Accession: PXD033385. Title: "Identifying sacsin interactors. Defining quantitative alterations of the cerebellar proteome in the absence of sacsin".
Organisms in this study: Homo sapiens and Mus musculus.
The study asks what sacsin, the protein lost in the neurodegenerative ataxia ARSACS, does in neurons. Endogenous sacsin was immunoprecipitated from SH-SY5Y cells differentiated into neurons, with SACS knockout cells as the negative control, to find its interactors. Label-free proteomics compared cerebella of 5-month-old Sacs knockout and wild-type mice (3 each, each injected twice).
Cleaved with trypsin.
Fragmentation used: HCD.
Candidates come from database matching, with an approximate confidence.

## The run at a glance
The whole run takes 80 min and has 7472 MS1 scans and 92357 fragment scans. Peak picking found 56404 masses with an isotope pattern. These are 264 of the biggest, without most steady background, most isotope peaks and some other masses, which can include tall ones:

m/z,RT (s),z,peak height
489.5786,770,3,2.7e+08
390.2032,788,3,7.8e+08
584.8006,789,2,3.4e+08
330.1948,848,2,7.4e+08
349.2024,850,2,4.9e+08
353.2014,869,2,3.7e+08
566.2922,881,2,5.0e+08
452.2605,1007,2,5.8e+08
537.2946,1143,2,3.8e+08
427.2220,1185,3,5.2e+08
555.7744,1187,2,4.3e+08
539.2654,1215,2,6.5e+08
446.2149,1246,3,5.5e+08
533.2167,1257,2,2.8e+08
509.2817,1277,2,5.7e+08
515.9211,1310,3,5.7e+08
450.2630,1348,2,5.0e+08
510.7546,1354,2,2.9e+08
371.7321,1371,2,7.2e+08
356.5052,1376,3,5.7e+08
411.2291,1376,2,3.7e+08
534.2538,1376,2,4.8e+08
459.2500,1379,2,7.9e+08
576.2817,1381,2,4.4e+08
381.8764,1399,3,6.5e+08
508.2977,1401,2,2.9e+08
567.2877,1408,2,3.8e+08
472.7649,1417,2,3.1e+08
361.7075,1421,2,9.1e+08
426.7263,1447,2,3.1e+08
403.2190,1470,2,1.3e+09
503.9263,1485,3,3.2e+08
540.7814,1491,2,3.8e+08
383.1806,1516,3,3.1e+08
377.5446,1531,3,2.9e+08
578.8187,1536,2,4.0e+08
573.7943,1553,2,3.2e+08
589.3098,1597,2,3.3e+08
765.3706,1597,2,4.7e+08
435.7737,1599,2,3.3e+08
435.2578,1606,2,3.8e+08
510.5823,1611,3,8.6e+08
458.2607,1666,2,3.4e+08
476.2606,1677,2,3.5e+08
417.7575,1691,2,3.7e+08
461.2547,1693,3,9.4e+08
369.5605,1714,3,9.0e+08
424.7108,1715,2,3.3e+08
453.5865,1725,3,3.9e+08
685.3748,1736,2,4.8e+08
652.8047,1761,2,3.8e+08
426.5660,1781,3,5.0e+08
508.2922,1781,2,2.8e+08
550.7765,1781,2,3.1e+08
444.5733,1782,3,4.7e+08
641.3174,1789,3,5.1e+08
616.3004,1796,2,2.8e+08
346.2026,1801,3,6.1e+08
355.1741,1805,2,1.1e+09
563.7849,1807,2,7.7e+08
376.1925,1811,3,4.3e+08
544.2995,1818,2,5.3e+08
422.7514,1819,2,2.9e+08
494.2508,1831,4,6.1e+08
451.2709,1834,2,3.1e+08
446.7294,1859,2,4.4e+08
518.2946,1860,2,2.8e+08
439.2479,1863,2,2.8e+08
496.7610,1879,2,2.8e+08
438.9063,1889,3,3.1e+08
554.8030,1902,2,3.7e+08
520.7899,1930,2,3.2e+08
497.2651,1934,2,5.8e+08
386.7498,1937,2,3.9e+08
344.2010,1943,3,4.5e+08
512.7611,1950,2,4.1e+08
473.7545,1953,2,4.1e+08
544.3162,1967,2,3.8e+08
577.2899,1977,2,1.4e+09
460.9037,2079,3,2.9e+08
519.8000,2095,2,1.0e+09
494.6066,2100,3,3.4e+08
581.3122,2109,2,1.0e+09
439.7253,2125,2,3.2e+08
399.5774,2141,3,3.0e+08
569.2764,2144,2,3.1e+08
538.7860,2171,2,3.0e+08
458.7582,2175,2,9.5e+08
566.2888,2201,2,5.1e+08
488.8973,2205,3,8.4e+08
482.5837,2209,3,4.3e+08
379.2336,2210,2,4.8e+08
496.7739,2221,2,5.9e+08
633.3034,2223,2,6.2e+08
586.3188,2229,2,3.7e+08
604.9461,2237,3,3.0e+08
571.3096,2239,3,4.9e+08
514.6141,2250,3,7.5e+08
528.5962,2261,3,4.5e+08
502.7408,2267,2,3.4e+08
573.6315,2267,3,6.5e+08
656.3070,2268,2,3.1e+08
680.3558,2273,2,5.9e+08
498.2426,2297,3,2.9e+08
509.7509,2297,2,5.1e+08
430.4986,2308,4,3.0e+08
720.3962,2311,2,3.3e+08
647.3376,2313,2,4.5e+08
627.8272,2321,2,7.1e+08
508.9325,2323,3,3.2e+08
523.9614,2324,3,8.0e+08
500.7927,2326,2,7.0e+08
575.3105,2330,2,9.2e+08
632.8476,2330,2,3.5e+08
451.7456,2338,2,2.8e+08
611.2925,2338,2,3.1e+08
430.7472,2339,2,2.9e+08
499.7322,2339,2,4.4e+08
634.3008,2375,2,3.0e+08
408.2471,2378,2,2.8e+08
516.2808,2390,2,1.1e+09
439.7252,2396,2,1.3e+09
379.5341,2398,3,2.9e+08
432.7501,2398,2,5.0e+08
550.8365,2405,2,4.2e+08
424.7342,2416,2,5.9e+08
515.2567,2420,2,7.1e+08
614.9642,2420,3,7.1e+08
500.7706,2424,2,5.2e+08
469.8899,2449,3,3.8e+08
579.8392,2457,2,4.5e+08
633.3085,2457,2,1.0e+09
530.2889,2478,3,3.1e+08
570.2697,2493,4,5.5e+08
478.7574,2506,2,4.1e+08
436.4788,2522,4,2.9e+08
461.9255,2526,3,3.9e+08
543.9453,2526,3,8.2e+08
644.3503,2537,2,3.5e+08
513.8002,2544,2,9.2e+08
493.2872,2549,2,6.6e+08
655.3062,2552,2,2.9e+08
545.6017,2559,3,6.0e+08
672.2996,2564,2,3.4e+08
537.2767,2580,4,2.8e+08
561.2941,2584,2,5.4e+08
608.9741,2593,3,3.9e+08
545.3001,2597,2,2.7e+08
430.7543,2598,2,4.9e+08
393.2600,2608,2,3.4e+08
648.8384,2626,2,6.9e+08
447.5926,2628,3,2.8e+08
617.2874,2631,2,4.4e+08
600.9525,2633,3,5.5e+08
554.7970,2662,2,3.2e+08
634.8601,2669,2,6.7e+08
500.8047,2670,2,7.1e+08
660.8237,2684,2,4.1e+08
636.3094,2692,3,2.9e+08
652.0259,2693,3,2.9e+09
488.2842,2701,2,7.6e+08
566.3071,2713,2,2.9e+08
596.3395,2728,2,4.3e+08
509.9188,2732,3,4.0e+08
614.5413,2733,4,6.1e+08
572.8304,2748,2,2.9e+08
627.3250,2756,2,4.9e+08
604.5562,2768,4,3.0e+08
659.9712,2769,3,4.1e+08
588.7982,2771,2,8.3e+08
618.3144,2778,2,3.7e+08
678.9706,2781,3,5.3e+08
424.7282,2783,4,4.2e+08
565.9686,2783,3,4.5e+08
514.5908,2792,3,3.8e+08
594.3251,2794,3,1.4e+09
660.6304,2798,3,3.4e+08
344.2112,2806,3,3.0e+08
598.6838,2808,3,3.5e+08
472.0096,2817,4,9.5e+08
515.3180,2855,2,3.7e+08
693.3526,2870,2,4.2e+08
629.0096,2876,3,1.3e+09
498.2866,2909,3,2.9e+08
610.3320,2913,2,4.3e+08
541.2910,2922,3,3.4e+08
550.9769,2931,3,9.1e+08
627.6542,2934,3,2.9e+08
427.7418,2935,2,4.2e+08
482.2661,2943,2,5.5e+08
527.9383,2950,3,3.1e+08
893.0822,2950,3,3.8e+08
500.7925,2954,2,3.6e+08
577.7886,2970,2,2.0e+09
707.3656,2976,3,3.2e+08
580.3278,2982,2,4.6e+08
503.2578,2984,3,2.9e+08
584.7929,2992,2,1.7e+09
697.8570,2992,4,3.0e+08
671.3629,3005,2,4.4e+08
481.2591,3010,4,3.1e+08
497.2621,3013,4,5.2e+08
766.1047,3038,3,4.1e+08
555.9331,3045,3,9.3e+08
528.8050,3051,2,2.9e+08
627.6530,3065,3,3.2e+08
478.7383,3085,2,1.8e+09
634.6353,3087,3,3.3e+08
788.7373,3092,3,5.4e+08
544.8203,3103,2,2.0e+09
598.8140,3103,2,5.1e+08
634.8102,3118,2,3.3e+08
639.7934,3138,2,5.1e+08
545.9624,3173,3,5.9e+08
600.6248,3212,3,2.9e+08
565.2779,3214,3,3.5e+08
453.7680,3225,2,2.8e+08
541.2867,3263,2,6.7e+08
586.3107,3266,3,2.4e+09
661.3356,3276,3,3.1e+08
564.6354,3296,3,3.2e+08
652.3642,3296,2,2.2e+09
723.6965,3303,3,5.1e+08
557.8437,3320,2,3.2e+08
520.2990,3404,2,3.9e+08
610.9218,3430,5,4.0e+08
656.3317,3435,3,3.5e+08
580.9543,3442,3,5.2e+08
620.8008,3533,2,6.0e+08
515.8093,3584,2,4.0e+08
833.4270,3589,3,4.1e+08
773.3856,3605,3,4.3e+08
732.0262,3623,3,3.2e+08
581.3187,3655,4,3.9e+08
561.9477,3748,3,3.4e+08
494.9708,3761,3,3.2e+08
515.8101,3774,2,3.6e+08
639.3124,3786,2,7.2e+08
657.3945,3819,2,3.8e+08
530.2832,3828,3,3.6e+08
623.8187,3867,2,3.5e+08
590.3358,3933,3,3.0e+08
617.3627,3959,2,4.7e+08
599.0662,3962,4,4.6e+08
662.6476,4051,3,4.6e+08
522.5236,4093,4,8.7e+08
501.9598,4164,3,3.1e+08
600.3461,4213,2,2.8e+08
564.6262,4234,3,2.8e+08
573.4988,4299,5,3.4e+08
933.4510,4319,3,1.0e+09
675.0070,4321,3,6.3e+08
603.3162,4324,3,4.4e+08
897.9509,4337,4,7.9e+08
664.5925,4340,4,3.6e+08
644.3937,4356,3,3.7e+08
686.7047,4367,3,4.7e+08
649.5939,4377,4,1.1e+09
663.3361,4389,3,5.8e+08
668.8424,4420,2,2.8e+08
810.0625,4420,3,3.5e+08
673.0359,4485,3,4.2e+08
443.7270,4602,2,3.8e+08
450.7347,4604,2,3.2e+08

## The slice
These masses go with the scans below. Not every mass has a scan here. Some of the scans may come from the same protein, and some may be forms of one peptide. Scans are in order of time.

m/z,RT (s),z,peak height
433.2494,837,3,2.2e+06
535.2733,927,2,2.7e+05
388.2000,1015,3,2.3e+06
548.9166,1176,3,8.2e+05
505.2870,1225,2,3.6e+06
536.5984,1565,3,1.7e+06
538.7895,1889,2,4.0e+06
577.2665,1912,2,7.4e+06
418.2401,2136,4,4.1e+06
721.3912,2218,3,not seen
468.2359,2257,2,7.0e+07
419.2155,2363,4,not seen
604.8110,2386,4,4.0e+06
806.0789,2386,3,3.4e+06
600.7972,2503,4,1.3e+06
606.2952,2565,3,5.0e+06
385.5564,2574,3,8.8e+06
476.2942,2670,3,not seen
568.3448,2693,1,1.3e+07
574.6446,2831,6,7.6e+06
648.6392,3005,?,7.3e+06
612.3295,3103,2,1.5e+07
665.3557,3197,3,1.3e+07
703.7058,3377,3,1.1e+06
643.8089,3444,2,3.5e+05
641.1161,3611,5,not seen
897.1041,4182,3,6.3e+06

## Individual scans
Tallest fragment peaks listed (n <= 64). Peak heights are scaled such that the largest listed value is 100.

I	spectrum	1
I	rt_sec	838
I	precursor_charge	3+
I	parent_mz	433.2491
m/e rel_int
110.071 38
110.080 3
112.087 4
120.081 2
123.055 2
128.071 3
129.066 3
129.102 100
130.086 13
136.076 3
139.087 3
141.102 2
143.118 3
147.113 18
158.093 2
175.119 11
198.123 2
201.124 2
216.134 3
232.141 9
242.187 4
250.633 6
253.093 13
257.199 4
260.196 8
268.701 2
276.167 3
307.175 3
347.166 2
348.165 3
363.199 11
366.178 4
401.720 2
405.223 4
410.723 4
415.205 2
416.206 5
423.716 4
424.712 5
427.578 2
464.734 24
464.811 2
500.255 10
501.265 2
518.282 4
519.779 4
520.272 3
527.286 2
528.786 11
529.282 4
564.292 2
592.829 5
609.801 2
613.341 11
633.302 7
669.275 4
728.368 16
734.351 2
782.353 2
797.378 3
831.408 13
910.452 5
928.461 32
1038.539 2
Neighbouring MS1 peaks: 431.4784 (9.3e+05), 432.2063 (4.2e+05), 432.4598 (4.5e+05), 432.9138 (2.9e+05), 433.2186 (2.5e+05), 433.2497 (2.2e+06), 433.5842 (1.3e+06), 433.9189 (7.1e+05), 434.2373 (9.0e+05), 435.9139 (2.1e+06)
Suggested sequence: LKKPPTDEELK (near certain)
Source protein: Protein DEK (Dek, Q7TNV0)
Peak identities: y1-H2O = 129.102, y1-NH3 = 130.086, y1 = 147.113, b2 = 242.187, y2 = 260.196, y7++ = 416.206, p-NH3+++ = 427.578, y8++ = 464.734, y4-NH3 = 501.265, y4 = 518.282, b9++ = 519.779, y9-NH3++ = 520.272, y9++ = 528.786, y10++ = 592.829, y5 = 633.302, internal PPTDEE = 669.275, y6 = 734.351, y7 = 831.408, y8-H2O = 910.452, y8 = 928.461, b9 = 1038.539

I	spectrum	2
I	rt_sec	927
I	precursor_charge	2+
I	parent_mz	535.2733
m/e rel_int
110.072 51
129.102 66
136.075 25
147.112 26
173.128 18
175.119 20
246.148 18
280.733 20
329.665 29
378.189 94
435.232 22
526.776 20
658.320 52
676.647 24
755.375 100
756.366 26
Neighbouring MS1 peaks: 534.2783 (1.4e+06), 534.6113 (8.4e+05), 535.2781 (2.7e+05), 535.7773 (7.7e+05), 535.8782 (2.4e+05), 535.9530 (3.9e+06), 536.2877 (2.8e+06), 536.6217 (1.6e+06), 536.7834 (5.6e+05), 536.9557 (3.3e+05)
Suggested sequence: KADPNASPGGR (likely)
Source protein: Ankyrin repeat and SOCS box protein 18 (Asb18, Q8VHA6), if the peptide is right
Peak identities: y1 = 175.119, y7++ = 329.665, y8++ = 378.189, y7 = 658.320, y8 = 755.375

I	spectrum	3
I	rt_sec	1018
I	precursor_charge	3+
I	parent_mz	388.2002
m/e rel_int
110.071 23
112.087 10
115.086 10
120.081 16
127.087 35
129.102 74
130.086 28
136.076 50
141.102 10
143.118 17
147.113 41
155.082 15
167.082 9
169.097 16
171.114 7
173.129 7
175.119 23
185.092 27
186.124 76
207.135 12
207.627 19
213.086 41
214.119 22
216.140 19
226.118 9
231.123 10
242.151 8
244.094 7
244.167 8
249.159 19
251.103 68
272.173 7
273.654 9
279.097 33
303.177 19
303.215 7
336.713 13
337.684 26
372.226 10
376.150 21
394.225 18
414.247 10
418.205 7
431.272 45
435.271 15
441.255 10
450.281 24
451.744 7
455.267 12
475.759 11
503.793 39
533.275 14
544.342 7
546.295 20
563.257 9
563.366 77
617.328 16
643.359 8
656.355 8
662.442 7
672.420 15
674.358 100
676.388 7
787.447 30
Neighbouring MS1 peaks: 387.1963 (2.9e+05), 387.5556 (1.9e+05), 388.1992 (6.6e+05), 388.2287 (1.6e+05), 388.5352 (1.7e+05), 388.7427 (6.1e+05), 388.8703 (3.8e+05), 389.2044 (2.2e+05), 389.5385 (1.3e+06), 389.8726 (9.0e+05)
Suggested sequence: PDYLGADQRK (near certain)
Source protein: 26S proteasome regulatory subunit 7 (Psmc2, P46471)
Peak identities: R-NH3 immonium = 112.087, y1-H2O = 129.102, y1-NH3 = 130.086, Y immonium = 136.076, internal LG-CO = 143.118, y1 = 147.113, internal LG = 171.114, a2 = 185.092, y3-NH3++ = 207.627, b2 = 213.086, y3++ = 216.140, internal LGA = 242.151, internal DQ = 244.094, internal DY-CO = 251.103, y4++ = 273.654, internal DY = 279.097, y2 = 303.215, y6++ = 337.684, b3 = 376.150, y7++ = 394.225, y3-NH3 = 414.247, y3 = 431.272, y8++ = 475.759, y9++ = 533.275, y4 = 546.295, y5 = 617.328, y6-H2O = 656.355, y6 = 674.358, y7 = 787.447

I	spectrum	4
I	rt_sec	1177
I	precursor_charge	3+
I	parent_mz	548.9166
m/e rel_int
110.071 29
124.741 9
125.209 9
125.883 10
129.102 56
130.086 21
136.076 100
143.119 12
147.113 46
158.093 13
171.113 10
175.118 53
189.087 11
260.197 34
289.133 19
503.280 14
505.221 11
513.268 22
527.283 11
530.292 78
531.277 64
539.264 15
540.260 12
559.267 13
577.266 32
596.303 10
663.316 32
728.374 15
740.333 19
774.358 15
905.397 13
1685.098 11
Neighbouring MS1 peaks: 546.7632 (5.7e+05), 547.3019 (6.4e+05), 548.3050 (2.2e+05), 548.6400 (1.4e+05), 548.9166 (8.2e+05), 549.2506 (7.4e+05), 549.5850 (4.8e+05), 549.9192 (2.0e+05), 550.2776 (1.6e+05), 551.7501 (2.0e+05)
Suggested sequence: KMETSYNQC(+57.02)QDLK (near certain)
Source protein: CAP-Gly domain-containing linker protein 1 (Clip1, Q922J3)
Peak identities: y1-H2O = 129.102, y1-NH3 = 130.086, Y immonium = 136.076, y1 = 147.113, internal TS = 189.087, y2 = 260.197, b5++ = 289.133, y4 = 503.280, b5 = 577.266, y5 = 663.316, b6 = 740.333, y6-NH3 = 774.358, y7 = 905.397

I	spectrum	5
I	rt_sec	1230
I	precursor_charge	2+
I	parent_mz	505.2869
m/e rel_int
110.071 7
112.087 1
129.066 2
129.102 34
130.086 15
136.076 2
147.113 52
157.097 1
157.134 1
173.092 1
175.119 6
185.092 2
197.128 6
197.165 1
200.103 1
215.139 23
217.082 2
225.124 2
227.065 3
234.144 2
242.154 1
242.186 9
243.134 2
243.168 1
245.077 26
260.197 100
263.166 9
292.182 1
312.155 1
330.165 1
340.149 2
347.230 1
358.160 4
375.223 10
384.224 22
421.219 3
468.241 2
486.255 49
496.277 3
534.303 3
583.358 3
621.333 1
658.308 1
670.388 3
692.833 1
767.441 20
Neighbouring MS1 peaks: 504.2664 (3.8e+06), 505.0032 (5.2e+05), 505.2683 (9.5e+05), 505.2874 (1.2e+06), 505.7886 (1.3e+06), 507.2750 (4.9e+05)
Suggested sequence: EIPSHVLSK (near certain)
Source protein: Elongin-C (Eloc, P83940)
Peak identities: H immonium = 110.071, y1-H2O = 129.102, y1-NH3 = 130.086, y1 = 147.113, a2 = 215.139, b2-H2O = 225.124, y2 = 234.144, b2 = 243.134, y5++ = 292.182, y3 = 347.230, y7++ = 384.224, internal PSHV = 421.219, p-H2O++ = 496.277, internal PSHVL = 534.303, y5 = 583.358, internal PSHVLS = 621.333, y6 = 670.388, y7 = 767.441

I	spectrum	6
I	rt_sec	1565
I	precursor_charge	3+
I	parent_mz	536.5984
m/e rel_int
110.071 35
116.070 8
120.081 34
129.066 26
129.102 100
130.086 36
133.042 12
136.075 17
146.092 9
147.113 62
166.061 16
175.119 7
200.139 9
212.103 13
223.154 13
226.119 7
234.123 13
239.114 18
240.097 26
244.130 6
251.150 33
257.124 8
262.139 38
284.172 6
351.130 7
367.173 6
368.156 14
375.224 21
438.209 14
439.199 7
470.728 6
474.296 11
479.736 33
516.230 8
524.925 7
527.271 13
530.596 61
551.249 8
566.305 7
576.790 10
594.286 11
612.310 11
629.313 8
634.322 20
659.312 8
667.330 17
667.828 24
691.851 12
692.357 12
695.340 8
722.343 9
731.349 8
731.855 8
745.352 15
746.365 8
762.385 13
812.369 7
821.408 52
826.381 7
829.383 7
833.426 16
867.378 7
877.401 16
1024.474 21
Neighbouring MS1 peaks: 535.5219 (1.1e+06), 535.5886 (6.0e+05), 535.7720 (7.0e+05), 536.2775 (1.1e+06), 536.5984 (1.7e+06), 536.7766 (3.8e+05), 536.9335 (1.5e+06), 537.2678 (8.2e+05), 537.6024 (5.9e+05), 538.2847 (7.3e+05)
Suggested sequence: QQQAKFDQC(+57.02)VLDK (near certain)
Source protein: NADH dehydrogenase [ubiquinone] 1 alpha subcomplex subunit 8 (Ndufa8, Q9DCJ5)
Peak identities: F immonium = 120.081, y1-H2O = 129.102, y1-NH3 = 130.086, C(cam) immonium = 133.042, y1 = 147.113, internal AK = 200.139, b2-H2O = 239.114, b2-NH3 = 240.097, y2-H2O = 244.130, b2 = 257.124, y2 = 262.139, b3-H2O = 367.173, b3-NH3 = 368.156, y3 = 375.224, b4-H2O = 438.209, y4 = 474.296, p-H2O+++ = 530.596, b5-H2O = 566.305, y9++ = 576.790, y10++ = 612.310, y5 = 634.322, y11-H2O++ = 667.330, y11-NH3++ = 667.828, b12-H2O++ = 722.343, b12++ = 731.349, y12-NH3++ = 731.855, y6-NH3 = 745.352, y6 = 762.385, b7-NH3 = 829.383, y7 = 877.401, y8 = 1024.474

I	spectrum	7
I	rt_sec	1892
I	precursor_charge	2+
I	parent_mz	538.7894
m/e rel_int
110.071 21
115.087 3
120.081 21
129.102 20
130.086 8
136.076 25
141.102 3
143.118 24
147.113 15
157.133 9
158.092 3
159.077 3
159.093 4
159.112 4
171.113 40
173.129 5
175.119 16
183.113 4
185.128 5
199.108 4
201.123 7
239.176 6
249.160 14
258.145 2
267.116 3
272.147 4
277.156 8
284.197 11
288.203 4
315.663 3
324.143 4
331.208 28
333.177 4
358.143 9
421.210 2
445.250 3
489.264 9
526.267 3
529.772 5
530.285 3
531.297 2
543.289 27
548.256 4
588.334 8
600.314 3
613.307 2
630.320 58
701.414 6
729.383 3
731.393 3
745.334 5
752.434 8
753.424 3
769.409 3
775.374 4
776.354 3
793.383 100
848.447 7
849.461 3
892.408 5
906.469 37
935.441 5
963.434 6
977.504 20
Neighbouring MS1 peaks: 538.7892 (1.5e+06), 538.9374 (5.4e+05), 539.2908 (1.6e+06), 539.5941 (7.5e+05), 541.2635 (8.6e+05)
Suggested sequence: VAIYSPDGVR (near certain)
Source protein: Calcium uniporter protein, mitochondrial (Mcu, Q3UMR5)
Peak identities: Y immonium = 136.076, a2 = 143.118, internal AI-CO = 157.133, y1-NH3 = 158.092, b2 = 171.113, y1 = 175.119, internal AI = 185.128, internal IY-CO = 249.160, y5++ = 272.147, internal IY = 277.156, b3 = 284.197, y6++ = 315.663, y3 = 331.208, y5 = 543.289, y6 = 630.320, y7-H2O = 775.374, y7-NH3 = 776.354, y7 = 793.383, y8 = 906.469, y9 = 977.504

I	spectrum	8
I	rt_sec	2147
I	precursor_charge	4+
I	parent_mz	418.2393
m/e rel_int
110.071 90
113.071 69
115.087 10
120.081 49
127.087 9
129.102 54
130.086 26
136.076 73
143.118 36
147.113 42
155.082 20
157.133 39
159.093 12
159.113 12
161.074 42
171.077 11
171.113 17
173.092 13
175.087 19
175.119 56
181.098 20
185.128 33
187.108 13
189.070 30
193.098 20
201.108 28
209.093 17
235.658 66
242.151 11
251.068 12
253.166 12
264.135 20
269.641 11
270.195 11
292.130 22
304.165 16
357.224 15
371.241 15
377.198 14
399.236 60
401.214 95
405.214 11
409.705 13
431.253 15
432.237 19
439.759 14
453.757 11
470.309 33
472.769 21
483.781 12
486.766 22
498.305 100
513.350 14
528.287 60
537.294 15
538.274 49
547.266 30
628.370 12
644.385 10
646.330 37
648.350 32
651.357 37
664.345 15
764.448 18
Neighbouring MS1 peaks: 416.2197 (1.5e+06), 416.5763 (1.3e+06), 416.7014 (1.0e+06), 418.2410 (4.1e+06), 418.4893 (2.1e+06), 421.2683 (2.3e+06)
Suggested sequence: LREVVET(-18.01)PLLHPER (very likely)
Source protein: 26S proteasome regulatory subunit 7 (Psmc2, P46471)
Peak identities: H immonium = 110.071, b2-NH3++ = 127.087, y1 = 175.119, y3++ = 201.108, b2-NH3 = 253.166, y4++ = 269.641, b2 = 270.195, y2 = 304.165, a3 = 371.241, b3 = 399.236, y3 = 401.214, y7++ = 431.253, b8++ = 453.757, a4 = 470.309, y8++ = 472.769, b4 = 498.305, y9-H2O++ = 528.287, y9++ = 537.294, y4 = 538.274, y5 = 651.357, y6 = 764.448

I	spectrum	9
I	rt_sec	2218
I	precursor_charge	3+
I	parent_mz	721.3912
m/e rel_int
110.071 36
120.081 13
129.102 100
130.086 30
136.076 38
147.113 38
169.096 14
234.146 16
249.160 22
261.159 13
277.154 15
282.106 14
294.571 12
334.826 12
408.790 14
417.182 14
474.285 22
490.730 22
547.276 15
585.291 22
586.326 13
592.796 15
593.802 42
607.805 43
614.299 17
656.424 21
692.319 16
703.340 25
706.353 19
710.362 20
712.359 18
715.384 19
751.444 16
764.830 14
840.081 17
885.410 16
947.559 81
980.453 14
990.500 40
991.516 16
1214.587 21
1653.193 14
Suggested sequence: KGTFRDLGDSHPVLYQSLK with an M+1 precursor (toss-up)
Source protein: Ubiquitin-protein ligase E3A (Ube3a, O08759), if the peptide is right
Peak identities: H immonium = 110.071, F immonium = 120.081, y1-H2O = 129.102, y1-NH3 = 130.086, Y immonium = 136.076, y1 = 147.113, b2-NH3 = 169.096, internal LY-CO = 249.160, internal LY = 277.154, y8++ = 474.285, y10++ = 586.326, b11++ = 607.805, p-NH3+++ = 715.384, y6 = 751.444, y8 = 947.559, b9 = 990.500, b11 = 1214.587

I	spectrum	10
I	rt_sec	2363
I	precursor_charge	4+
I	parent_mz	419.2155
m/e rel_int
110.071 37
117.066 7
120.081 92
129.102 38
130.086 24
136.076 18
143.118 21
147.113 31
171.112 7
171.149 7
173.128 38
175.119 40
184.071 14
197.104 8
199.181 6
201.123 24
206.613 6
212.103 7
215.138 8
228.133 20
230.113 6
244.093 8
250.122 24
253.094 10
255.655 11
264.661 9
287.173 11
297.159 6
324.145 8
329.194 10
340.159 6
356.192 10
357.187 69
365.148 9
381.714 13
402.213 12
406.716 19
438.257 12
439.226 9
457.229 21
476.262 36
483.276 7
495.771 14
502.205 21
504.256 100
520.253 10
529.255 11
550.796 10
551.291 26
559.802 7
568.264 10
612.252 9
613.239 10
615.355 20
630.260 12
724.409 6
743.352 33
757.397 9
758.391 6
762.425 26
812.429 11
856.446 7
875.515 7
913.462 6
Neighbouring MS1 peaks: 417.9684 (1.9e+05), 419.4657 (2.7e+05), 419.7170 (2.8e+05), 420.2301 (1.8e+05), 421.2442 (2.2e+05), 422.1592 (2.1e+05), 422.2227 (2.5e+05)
Suggested sequence: RAEFLGSGLLQHDCK (near certain)
Source protein: Long-chain-fatty-acid--CoA ligase 6 (Acsl6, Q91WC3)
Peak identities: H immonium = 110.071, F immonium = 120.081, y1-H2O = 129.102, y1-NH3 = 130.086, internal LG-CO = 143.118, y1 = 147.113, internal LG = 171.112, y2 = 250.122, internal HD = 253.094, a3 = 329.194, b3-NH3 = 340.159, b3 = 357.187, y3 = 365.148, y8++ = 457.229, a4 = 476.262, y4 = 502.205, b4 = 504.256, y10-H2O++ = 520.253, y10++ = 529.255, y5-H2O = 612.252, y5-NH3 = 613.239, y5 = 630.260, y6 = 743.352, y7 = 856.446, y8 = 913.462

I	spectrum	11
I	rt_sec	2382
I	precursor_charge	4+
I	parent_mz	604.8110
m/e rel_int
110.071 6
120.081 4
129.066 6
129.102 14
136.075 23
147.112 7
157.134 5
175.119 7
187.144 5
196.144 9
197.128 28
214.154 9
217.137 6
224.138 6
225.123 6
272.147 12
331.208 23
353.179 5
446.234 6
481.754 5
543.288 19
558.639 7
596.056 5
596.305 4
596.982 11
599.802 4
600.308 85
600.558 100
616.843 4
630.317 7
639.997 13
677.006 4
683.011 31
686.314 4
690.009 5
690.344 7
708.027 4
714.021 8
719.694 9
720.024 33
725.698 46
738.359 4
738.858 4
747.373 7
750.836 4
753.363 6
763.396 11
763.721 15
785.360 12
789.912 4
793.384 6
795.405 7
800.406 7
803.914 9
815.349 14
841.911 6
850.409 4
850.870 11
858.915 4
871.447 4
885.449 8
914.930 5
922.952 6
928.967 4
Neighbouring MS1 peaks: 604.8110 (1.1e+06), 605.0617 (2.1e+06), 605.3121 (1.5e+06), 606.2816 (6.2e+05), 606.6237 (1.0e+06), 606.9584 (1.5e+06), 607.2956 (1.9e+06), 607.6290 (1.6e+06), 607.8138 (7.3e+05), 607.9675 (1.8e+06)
Against scan 7, the neutral mass is about 1339.65 Da heavier. Shared peaks include scan 7's y1, y3, y5, y5++, y6 and y7.
Suggested sequence: QLQEEDRGIDRVAIYSPDGVR (near certain)
Source protein: Calcium uniporter protein, mitochondrial (Mcu, Q3UMR5)
Peak identities: Y immonium = 136.075, y1 = 175.119, a2 = 214.154, b2-H2O = 224.138, b2-NH3 = 225.123, y5++ = 272.147, y3 = 331.208, b3-NH3 = 353.179, y4 = 446.234, y5 = 543.288, y15+++ = 558.639, b15+++ = 596.305, y16+++ = 596.982, p-H2O++++ = 600.308, p-NH3++++ = 600.558, y11++ = 616.843, y6 = 630.317, y17+++ = 639.997, y18+++ = 683.011, y19+++ = 725.698, b13-NH3++ = 747.373, y20+++ = 763.396, y7 = 793.384, b14-NH3++ = 803.914, b15-NH3++ = 885.449, b16-NH3++ = 928.967

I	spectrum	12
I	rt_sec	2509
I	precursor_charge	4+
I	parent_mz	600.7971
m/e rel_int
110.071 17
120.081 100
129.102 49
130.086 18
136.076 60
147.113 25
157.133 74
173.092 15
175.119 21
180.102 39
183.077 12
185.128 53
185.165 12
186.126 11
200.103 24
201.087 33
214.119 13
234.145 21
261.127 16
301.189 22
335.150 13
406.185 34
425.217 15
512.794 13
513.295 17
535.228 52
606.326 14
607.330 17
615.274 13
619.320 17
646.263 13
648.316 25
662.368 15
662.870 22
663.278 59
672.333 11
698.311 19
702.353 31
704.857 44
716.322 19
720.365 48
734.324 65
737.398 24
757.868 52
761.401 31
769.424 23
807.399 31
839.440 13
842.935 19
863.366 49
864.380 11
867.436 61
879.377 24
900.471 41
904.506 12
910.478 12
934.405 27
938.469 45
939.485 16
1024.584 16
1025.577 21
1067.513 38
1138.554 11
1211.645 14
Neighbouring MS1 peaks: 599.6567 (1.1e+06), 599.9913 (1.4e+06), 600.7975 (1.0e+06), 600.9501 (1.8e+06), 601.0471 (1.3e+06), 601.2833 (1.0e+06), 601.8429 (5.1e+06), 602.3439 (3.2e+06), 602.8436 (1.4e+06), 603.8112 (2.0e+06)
Suggested sequence: EREEATYLLEQQRLDYESK (very likely)
Source protein: Kinesin-like protein KIF1A (Kif1a, P33173)
Peak identities: y1-H2O = 129.102, y1-NH3 = 130.086, Y immonium = 136.076, y1 = 147.113, y3-H2O++ = 173.092, y2 = 234.145, b5 = 615.274, y10++ = 648.316, b6-H2O = 698.311, y11++ = 704.857, b6 = 716.322, y12++ = 761.401, y13++ = 842.935, b7 = 879.377, y7 = 910.478
Further peaks fit a co-eluting peptide: DRYALTFAEAQEAC(+57.02)R (3+, m/z 600.95): y1 = 175.119, y2 = 335.150, y3 = 406.185, y4 = 535.228, b5 = 619.320, b6 = 720.365, y6 = 734.324, y7 = 863.366, b7 = 867.436, y8 = 934.405, b8 = 938.469, b9 = 1067.513, b10 = 1138.554

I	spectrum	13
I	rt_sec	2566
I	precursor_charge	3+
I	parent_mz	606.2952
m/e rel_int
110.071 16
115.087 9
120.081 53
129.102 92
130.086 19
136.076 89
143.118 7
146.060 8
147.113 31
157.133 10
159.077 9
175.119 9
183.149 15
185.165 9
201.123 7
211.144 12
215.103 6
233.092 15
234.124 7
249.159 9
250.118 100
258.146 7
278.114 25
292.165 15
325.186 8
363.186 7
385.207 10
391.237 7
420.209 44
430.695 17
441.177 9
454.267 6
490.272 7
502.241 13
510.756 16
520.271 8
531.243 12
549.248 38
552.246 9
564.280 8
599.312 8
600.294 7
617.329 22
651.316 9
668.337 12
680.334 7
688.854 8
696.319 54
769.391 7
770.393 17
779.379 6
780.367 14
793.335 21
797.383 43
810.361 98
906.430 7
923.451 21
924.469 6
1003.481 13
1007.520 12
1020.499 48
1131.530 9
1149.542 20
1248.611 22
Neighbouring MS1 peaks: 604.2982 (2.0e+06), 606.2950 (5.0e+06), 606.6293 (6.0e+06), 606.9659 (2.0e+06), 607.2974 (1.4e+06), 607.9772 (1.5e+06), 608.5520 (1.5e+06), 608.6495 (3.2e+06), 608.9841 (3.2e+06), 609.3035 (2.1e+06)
Suggested sequence: NYYKVEPLNFEGSEK (near certain)
Source protein: Beta-hexosaminidase subunit beta (Hexb, P20060)
Peak identities: F immonium = 120.081, y1-H2O = 129.102, y1-NH3 = 130.086, Y immonium = 136.076, y1 = 147.113, internal PL-CO = 183.149, internal PL = 211.144, a2 = 250.118, y2-H2O = 258.146, b2 = 278.114, internal YK = 292.165, internal PLN = 325.186, y3 = 363.186, internal YKV = 391.237, y4 = 420.209, b3 = 441.177, internal KVEP = 454.267, y9-NH3++ = 502.241, y9++ = 510.756, y5-H2O = 531.243, y5 = 549.248, b4-NH3 = 552.246, p-H2O+++ = 600.294, b5-NH3 = 651.316, b5 = 668.337, y12++ = 688.854, y6 = 696.319, a6 = 769.391, y13++ = 770.393, b6-H2O = 779.379, y7-NH3 = 793.335, b6 = 797.383, y7 = 810.361, y8 = 923.451, y9-NH3 = 1003.481, b8 = 1007.520, y9 = 1020.499, y10-H2O = 1131.530, y10 = 1149.542, y11 = 1248.611

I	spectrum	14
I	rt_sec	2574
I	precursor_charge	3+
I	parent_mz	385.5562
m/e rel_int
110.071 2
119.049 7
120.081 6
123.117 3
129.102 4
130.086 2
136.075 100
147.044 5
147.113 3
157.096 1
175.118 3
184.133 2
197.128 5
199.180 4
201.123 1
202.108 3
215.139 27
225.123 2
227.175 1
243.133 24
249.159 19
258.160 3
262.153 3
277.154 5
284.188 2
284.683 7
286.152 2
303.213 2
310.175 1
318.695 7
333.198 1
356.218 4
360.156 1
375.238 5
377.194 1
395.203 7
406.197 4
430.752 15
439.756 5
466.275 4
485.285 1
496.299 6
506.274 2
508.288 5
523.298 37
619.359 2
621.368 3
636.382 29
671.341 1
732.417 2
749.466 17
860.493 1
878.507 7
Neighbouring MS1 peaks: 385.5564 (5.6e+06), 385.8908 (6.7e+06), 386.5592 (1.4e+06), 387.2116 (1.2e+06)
Suggested sequence: YLELLGYRK (near certain)
Source protein: Protein transport protein Sec31A (Sec31a, Q3UPL0)
Peak identities: y1-H2O = 129.102, y1-NH3 = 130.086, Y immonium = 136.075, y1 = 147.113, internal LL-CO = 199.180, internal LE-CO = 215.139, internal LE-H2O = 225.123, internal LL = 227.175, internal LE = 243.133, a2 = 249.159, y4++ = 262.153, b2 = 277.154, y2 = 303.213, y5++ = 318.695, internal LEL = 356.218, y6++ = 375.238, internal GYR = 377.194, b3 = 406.197, y7-H2O++ = 430.752, y7++ = 439.756, y3 = 466.275, y8++ = 496.299, y4-NH3 = 506.274, y4 = 523.298, y5-NH3 = 619.359, y5 = 636.382, y6 = 749.466, y7-H2O = 860.493, y7 = 878.507

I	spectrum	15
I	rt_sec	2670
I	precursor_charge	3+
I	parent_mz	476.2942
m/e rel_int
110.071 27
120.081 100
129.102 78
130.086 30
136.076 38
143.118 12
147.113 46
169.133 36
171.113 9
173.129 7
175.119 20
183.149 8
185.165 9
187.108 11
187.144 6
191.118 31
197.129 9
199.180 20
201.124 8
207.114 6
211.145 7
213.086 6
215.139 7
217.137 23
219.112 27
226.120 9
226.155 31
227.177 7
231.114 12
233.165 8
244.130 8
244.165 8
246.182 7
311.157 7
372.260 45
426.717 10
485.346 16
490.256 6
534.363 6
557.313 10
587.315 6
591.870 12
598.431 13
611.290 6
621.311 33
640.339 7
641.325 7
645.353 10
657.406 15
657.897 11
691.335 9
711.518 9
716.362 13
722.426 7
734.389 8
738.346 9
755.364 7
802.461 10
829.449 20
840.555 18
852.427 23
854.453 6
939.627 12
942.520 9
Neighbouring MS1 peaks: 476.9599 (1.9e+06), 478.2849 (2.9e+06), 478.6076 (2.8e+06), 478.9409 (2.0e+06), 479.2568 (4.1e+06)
Suggested sequence: LMDKVELLLPKK (near certain)
Source protein: Mitochondrial pyruvate carrier 2 (Mpc2, Q9D023)
Peak identities: y1-H2O = 129.102, y1-NH3 = 130.086, y1 = 147.113, a2 = 217.137, y3 = 372.260, y4 = 485.346, y9++ = 534.363, b5 = 587.315, y10++ = 591.870, y5 = 598.431, y11++ = 657.406, y6 = 711.518, b6 = 716.362, b7 = 829.449, y7 = 840.555, y8 = 939.627, b8 = 942.520

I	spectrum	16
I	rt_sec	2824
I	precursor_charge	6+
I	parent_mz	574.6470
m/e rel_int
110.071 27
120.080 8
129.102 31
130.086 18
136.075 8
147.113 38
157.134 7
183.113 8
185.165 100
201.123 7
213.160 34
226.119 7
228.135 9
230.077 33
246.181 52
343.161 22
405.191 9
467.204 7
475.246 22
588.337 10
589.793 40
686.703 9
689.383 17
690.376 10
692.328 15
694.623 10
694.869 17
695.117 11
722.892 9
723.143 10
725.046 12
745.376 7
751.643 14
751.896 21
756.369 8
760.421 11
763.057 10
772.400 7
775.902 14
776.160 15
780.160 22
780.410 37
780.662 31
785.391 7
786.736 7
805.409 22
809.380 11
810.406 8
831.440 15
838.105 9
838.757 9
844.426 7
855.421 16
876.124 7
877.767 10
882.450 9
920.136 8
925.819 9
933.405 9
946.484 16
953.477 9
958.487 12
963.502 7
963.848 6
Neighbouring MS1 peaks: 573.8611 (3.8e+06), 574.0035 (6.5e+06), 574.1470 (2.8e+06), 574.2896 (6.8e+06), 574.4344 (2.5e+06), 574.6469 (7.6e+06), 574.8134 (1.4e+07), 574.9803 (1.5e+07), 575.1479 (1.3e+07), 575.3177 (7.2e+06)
Suggested sequence: LVINDLTYHVRPPKRDLLSHEDAATLNDVK (very likely)
Source protein: Calcium uniporter protein, mitochondrial (Mcu, Q3UMR5)
Peak identities: H immonium = 110.071, y1-H2O = 129.102, y1-NH3 = 130.086, Y immonium = 136.075, y1 = 147.113, a2 = 185.165, b2 = 213.160, y2 = 246.181, internal IND = 343.161, y4 = 475.246, y5 = 588.337, y6 = 689.383, y7 = 760.421, y24+++ = 925.819, y9 = 946.484

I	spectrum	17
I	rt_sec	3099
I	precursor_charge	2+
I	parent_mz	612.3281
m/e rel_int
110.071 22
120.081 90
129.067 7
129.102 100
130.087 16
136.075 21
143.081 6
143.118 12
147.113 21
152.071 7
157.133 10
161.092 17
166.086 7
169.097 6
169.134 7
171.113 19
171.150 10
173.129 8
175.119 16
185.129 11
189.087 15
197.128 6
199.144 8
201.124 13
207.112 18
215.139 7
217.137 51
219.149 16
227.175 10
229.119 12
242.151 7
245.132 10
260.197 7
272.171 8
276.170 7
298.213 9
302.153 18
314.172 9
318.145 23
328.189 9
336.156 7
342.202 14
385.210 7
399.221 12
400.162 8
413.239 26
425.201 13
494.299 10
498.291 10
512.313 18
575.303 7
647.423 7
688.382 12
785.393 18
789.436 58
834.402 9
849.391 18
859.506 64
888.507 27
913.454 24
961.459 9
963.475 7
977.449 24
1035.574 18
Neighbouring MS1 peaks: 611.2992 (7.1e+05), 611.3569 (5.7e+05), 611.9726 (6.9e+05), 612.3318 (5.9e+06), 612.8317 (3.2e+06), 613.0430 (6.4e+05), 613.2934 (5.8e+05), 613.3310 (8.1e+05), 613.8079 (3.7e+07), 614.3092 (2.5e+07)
Suggested sequence: TSFVTLDEAIK (near certain)
Source protein: V-type proton ATPase subunit D (Atp6v1d, P57746)
Peak identities: F immonium = 120.081, y1-H2O = 129.102, y1-NH3 = 130.087, y1 = 147.113, a2 = 161.092, b2 = 189.087, y2 = 260.197, internal EAI = 314.172, b3-H2O = 318.145, b3 = 336.156, y5 = 575.303, y6 = 688.382, y7 = 789.436, y8 = 888.507, y9 = 1035.574

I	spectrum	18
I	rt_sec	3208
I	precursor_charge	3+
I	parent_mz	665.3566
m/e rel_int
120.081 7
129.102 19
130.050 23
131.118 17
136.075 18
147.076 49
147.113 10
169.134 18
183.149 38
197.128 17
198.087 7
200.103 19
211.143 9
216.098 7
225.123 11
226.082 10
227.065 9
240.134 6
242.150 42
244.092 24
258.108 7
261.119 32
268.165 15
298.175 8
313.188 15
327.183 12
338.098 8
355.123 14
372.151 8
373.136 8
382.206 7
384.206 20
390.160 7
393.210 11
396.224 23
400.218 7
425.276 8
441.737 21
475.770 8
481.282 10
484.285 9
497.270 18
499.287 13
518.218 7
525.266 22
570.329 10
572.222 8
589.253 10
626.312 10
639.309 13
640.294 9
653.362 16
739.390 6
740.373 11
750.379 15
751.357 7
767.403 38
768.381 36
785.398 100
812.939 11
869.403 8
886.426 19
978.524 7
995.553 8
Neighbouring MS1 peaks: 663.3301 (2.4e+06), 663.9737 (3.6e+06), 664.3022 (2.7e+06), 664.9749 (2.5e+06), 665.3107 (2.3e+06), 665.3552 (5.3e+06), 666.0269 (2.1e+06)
Suggested sequence: IQASVATNPIITPVAQENQ (near certain)
Source protein: Apolipoprotein E (Apoe, P08226)
Peak identities: y1-NH3 = 130.050, y1 = 147.076, internal PV-CO = 169.134, internal PI-CO = 183.149, internal PV = 197.128, internal TN-H2O = 198.087, internal QA = 200.103, internal PI = 211.143, internal TN = 216.098, b2-NH3 = 225.123, b2 = 242.150, y2-NH3 = 244.092, internal QE = 258.108, y2 = 261.119, internal PVA = 268.165, internal TPV = 298.175, b3 = 313.188, y3-H2O = 372.151, y3-NH3 = 373.136, b4-H2O = 382.206, y3 = 390.160, internal PVAQ = 396.224, b4 = 400.218, internal PIIT = 425.276, b5-H2O = 481.282, b5 = 499.287, y4 = 518.218, internal PVAQE = 525.266, b6 = 570.329, y5 = 589.253, internal PVAQEN = 639.309, b7-H2O = 653.362, b8-H2O = 767.403, b8-NH3 = 768.381, y8-NH3 = 869.403, y8 = 886.426, b10-NH3 = 978.524, b10 = 995.553

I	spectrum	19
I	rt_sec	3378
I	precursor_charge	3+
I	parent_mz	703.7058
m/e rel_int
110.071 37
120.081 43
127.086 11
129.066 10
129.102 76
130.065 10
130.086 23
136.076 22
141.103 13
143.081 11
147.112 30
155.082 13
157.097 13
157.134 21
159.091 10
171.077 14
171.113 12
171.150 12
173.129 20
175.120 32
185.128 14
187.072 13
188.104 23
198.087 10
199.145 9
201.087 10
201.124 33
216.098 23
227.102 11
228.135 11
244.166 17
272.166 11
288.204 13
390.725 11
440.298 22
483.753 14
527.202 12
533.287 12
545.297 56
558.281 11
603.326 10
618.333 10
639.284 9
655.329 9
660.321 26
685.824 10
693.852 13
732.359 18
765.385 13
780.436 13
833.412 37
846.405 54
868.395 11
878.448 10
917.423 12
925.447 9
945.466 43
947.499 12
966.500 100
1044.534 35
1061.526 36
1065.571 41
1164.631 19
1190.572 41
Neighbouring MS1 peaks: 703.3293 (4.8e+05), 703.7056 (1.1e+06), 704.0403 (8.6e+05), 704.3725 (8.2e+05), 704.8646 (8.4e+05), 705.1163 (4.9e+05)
Suggested sequence: GRIIPGADADVVVWDPEATK (very likely)
Source protein: Dihydropyrimidinase-related protein 5 (Dpysl5, Q9EQF6)
Peak identities: y1-H2O = 129.102, y1-NH3 = 130.086, y1 = 147.112, W immonium = 159.091, b8++ = 390.725, b4 = 440.298, b10++ = 483.753, b11++ = 533.287, y5 = 545.297, y6 = 660.321, b8 = 780.436, y7 = 846.405, y8 = 945.466, b10 = 966.500, y9 = 1044.534, b11 = 1065.571, b12 = 1164.631

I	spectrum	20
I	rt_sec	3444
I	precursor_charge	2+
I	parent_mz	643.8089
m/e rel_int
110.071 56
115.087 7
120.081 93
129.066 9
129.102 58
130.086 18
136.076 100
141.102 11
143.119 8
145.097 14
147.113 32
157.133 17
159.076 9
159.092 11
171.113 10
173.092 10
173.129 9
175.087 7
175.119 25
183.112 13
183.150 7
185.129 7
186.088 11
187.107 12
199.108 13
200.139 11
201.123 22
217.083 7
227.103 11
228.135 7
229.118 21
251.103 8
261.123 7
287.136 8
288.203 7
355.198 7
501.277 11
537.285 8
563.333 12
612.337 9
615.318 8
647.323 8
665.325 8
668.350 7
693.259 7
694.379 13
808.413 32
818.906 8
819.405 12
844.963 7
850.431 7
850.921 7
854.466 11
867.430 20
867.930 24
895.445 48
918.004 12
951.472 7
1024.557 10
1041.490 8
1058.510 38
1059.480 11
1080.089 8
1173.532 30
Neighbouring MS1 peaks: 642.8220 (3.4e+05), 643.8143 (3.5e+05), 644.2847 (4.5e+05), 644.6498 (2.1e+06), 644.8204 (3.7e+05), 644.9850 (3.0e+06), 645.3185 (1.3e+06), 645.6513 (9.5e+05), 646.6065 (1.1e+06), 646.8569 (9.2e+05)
Suggested sequence: LDYSNMQLFR (very likely)
Source protein: NADH dehydrogenase [ubiquinone] 1 alpha subcomplex subunit 8 (Ndufa8, Q9DCJ5)
Peak identities: F immonium = 120.081, Y immonium = 136.076, y1 = 175.119, a2 = 201.123, b2 = 229.118, internal YS = 251.103, y4 = 563.333, y6 = 808.413, y7 = 895.445, y8-NH3 = 1041.490, y8 = 1058.510, y9 = 1173.532

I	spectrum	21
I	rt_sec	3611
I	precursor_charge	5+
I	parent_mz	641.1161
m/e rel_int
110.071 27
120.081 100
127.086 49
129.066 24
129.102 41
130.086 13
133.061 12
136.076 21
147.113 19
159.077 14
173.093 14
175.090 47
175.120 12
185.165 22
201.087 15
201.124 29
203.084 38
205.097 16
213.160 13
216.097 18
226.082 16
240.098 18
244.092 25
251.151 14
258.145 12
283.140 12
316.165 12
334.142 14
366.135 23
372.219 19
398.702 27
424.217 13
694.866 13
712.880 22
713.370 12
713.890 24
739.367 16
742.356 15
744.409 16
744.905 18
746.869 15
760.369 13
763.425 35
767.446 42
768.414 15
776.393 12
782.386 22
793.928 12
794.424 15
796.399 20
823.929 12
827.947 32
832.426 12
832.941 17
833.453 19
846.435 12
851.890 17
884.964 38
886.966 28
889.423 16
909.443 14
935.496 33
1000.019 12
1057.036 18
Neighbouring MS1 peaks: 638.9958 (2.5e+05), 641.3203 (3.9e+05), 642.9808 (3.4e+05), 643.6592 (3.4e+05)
Suggested sequence: AMLSGPGQFAENETNEVNFREIPSHVLSK (very likely)
Source protein: Elongin-C (Eloc, P83940)
Peak identities: H immonium = 110.071, F immonium = 120.081, y1-H2O = 129.102, y1-NH3 = 130.086, y1 = 147.113, a2 = 175.090, b2 = 203.084, internal LSG = 258.145, internal PGQ = 283.140, b3 = 316.165, y12++ = 713.890, b8 = 742.356, y13++ = 763.425, y7 = 767.446, y14++ = 827.947, y15++ = 884.964, b9 = 889.423, y16++ = 935.496, y17++ = 1000.019, y18++ = 1057.036

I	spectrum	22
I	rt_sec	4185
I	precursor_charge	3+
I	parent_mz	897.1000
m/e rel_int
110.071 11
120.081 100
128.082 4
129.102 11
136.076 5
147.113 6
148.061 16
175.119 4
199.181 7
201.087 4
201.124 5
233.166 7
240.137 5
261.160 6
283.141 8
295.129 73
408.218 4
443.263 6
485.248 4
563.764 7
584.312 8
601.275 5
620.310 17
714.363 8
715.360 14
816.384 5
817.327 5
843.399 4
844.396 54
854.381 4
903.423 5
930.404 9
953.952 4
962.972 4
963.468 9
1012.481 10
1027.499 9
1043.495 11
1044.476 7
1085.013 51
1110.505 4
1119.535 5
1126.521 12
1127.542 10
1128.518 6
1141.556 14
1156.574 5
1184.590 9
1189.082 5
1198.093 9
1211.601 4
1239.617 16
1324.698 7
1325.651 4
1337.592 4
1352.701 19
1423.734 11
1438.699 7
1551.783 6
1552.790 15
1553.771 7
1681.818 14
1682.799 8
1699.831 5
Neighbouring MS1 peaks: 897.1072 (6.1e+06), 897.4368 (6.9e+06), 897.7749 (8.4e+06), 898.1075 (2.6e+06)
Suggested sequence: RAAGEVMEPANLLAEEKDEDLLFE (very likely)
Source protein: V-type proton ATPase subunit D (Atp6v1d, P57746)
Peak identities: F immonium = 120.081, y1 = 148.061, internal AE = 201.087, internal LF-CO = 233.166, internal LF = 261.160, internal PAN = 283.141, y2 = 295.129, y3 = 408.218, b5 = 485.248, b11++ = 563.764, b6 = 584.312, b12++ = 620.310, b7 = 715.360, b8 = 844.396, b18-H2O++ = 953.952, b18++ = 962.972, b18++ M+1 = 963.468, b10 = 1012.481, b19++ = 1027.499, y18-H2O++ = 1044.476, b20++ = 1085.013, y9-H2O = 1119.535, b11 = 1126.521, b21++ = 1141.556, b22-H2O++ = 1189.082, b22++ = 1198.093, b12 = 1239.617, a13 = 1324.698, y11 = 1337.592, b13 = 1352.701, b14 = 1423.734, b15 = 1552.790, b16 = 1681.818

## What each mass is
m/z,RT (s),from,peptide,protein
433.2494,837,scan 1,LKKPPTDEELK,Dek
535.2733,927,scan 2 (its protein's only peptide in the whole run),KADPNASPGGR (uncertain),"Asb18, if the peptide is right (rests on one peptide)"
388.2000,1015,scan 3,PDYLGADQRK,Psmc2
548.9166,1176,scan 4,KMETSYNQC(+57.02)QDLK,Clip1
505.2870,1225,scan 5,EIPSHVLSK,Eloc
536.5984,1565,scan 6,QQQAKFDQC(+57.02)VLDK,Ndufa8
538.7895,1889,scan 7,VAIYSPDGVR,Mcu
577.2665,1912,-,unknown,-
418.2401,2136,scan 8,LREVVET(-18.01)PLLHPER,Psmc2
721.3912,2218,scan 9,KGTFRDLGDSHPVLYQSLK with an M+1 precursor (uncertain),"Ube3a, if the peptide is right"
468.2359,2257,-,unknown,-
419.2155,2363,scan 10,RAEFLGSGLLQHDCK,Acsl6
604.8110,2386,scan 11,QLQEEDRGIDRVAIYSPDGVR,Mcu
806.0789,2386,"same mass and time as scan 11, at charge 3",QLQEEDRGIDRVAIYSPDGVR,Mcu
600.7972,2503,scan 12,EREEATYLLEQQRLDYESK,Kif1a
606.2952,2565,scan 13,NYYKVEPLNFEGSEK,Hexb
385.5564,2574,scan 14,YLELLGYRK,Sec31a
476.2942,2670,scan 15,LMDKVELLLPKK,Mpc2
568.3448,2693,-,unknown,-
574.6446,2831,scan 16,LVINDLTYHVRPPKRDLLSHEDAATLNDVK,Mcu
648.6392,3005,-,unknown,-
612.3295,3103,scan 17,TSFVTLDEAIK,Atp6v1d
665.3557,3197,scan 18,IQASVATNPIITPVAQENQ,Apoe
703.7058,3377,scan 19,GRIIPGADADVVVWDPEATK,Dpysl5
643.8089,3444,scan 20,LDYSNMQLFR,Ndufa8
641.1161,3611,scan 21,AMLSGPGQFAENETNEVNFREIPSHVLSK,Eloc
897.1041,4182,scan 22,RAAGEVMEPANLLAEEKDEDLLFE,Atp6v1d

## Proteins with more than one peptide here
- Scans 3 and 8: 2 peptides of 26S proteasome regulatory subunit 7 (Psmc2, P46471). These scans cover residues 2-11 and 187-200 of its 433 residues.
- Scans 5 and 21: 2 peptides of Elongin-C (Eloc, P83940). These scans cover residues 44-72 of its 112 residues.
- Scans 6 and 20: 2 peptides of NADH dehydrogenase [ubiquinone] 1 alpha subcomplex subunit 8 (Ndufa8, Q9DCJ5). These scans cover residues 89-98 and 102-114 of its 172 residues.
- Scans 7, 11 and 16: 3 peptides of Calcium uniporter protein, mitochondrial (Mcu, Q3UMR5). These scans cover residues 113-133 and 150-179 of its 350 residues.
- Scans 17 and 22: 2 peptides of V-type proton ATPase subunit D (Atp6v1d, P57746). These scans cover residues 153-163 and 224-247 of its 247 residues.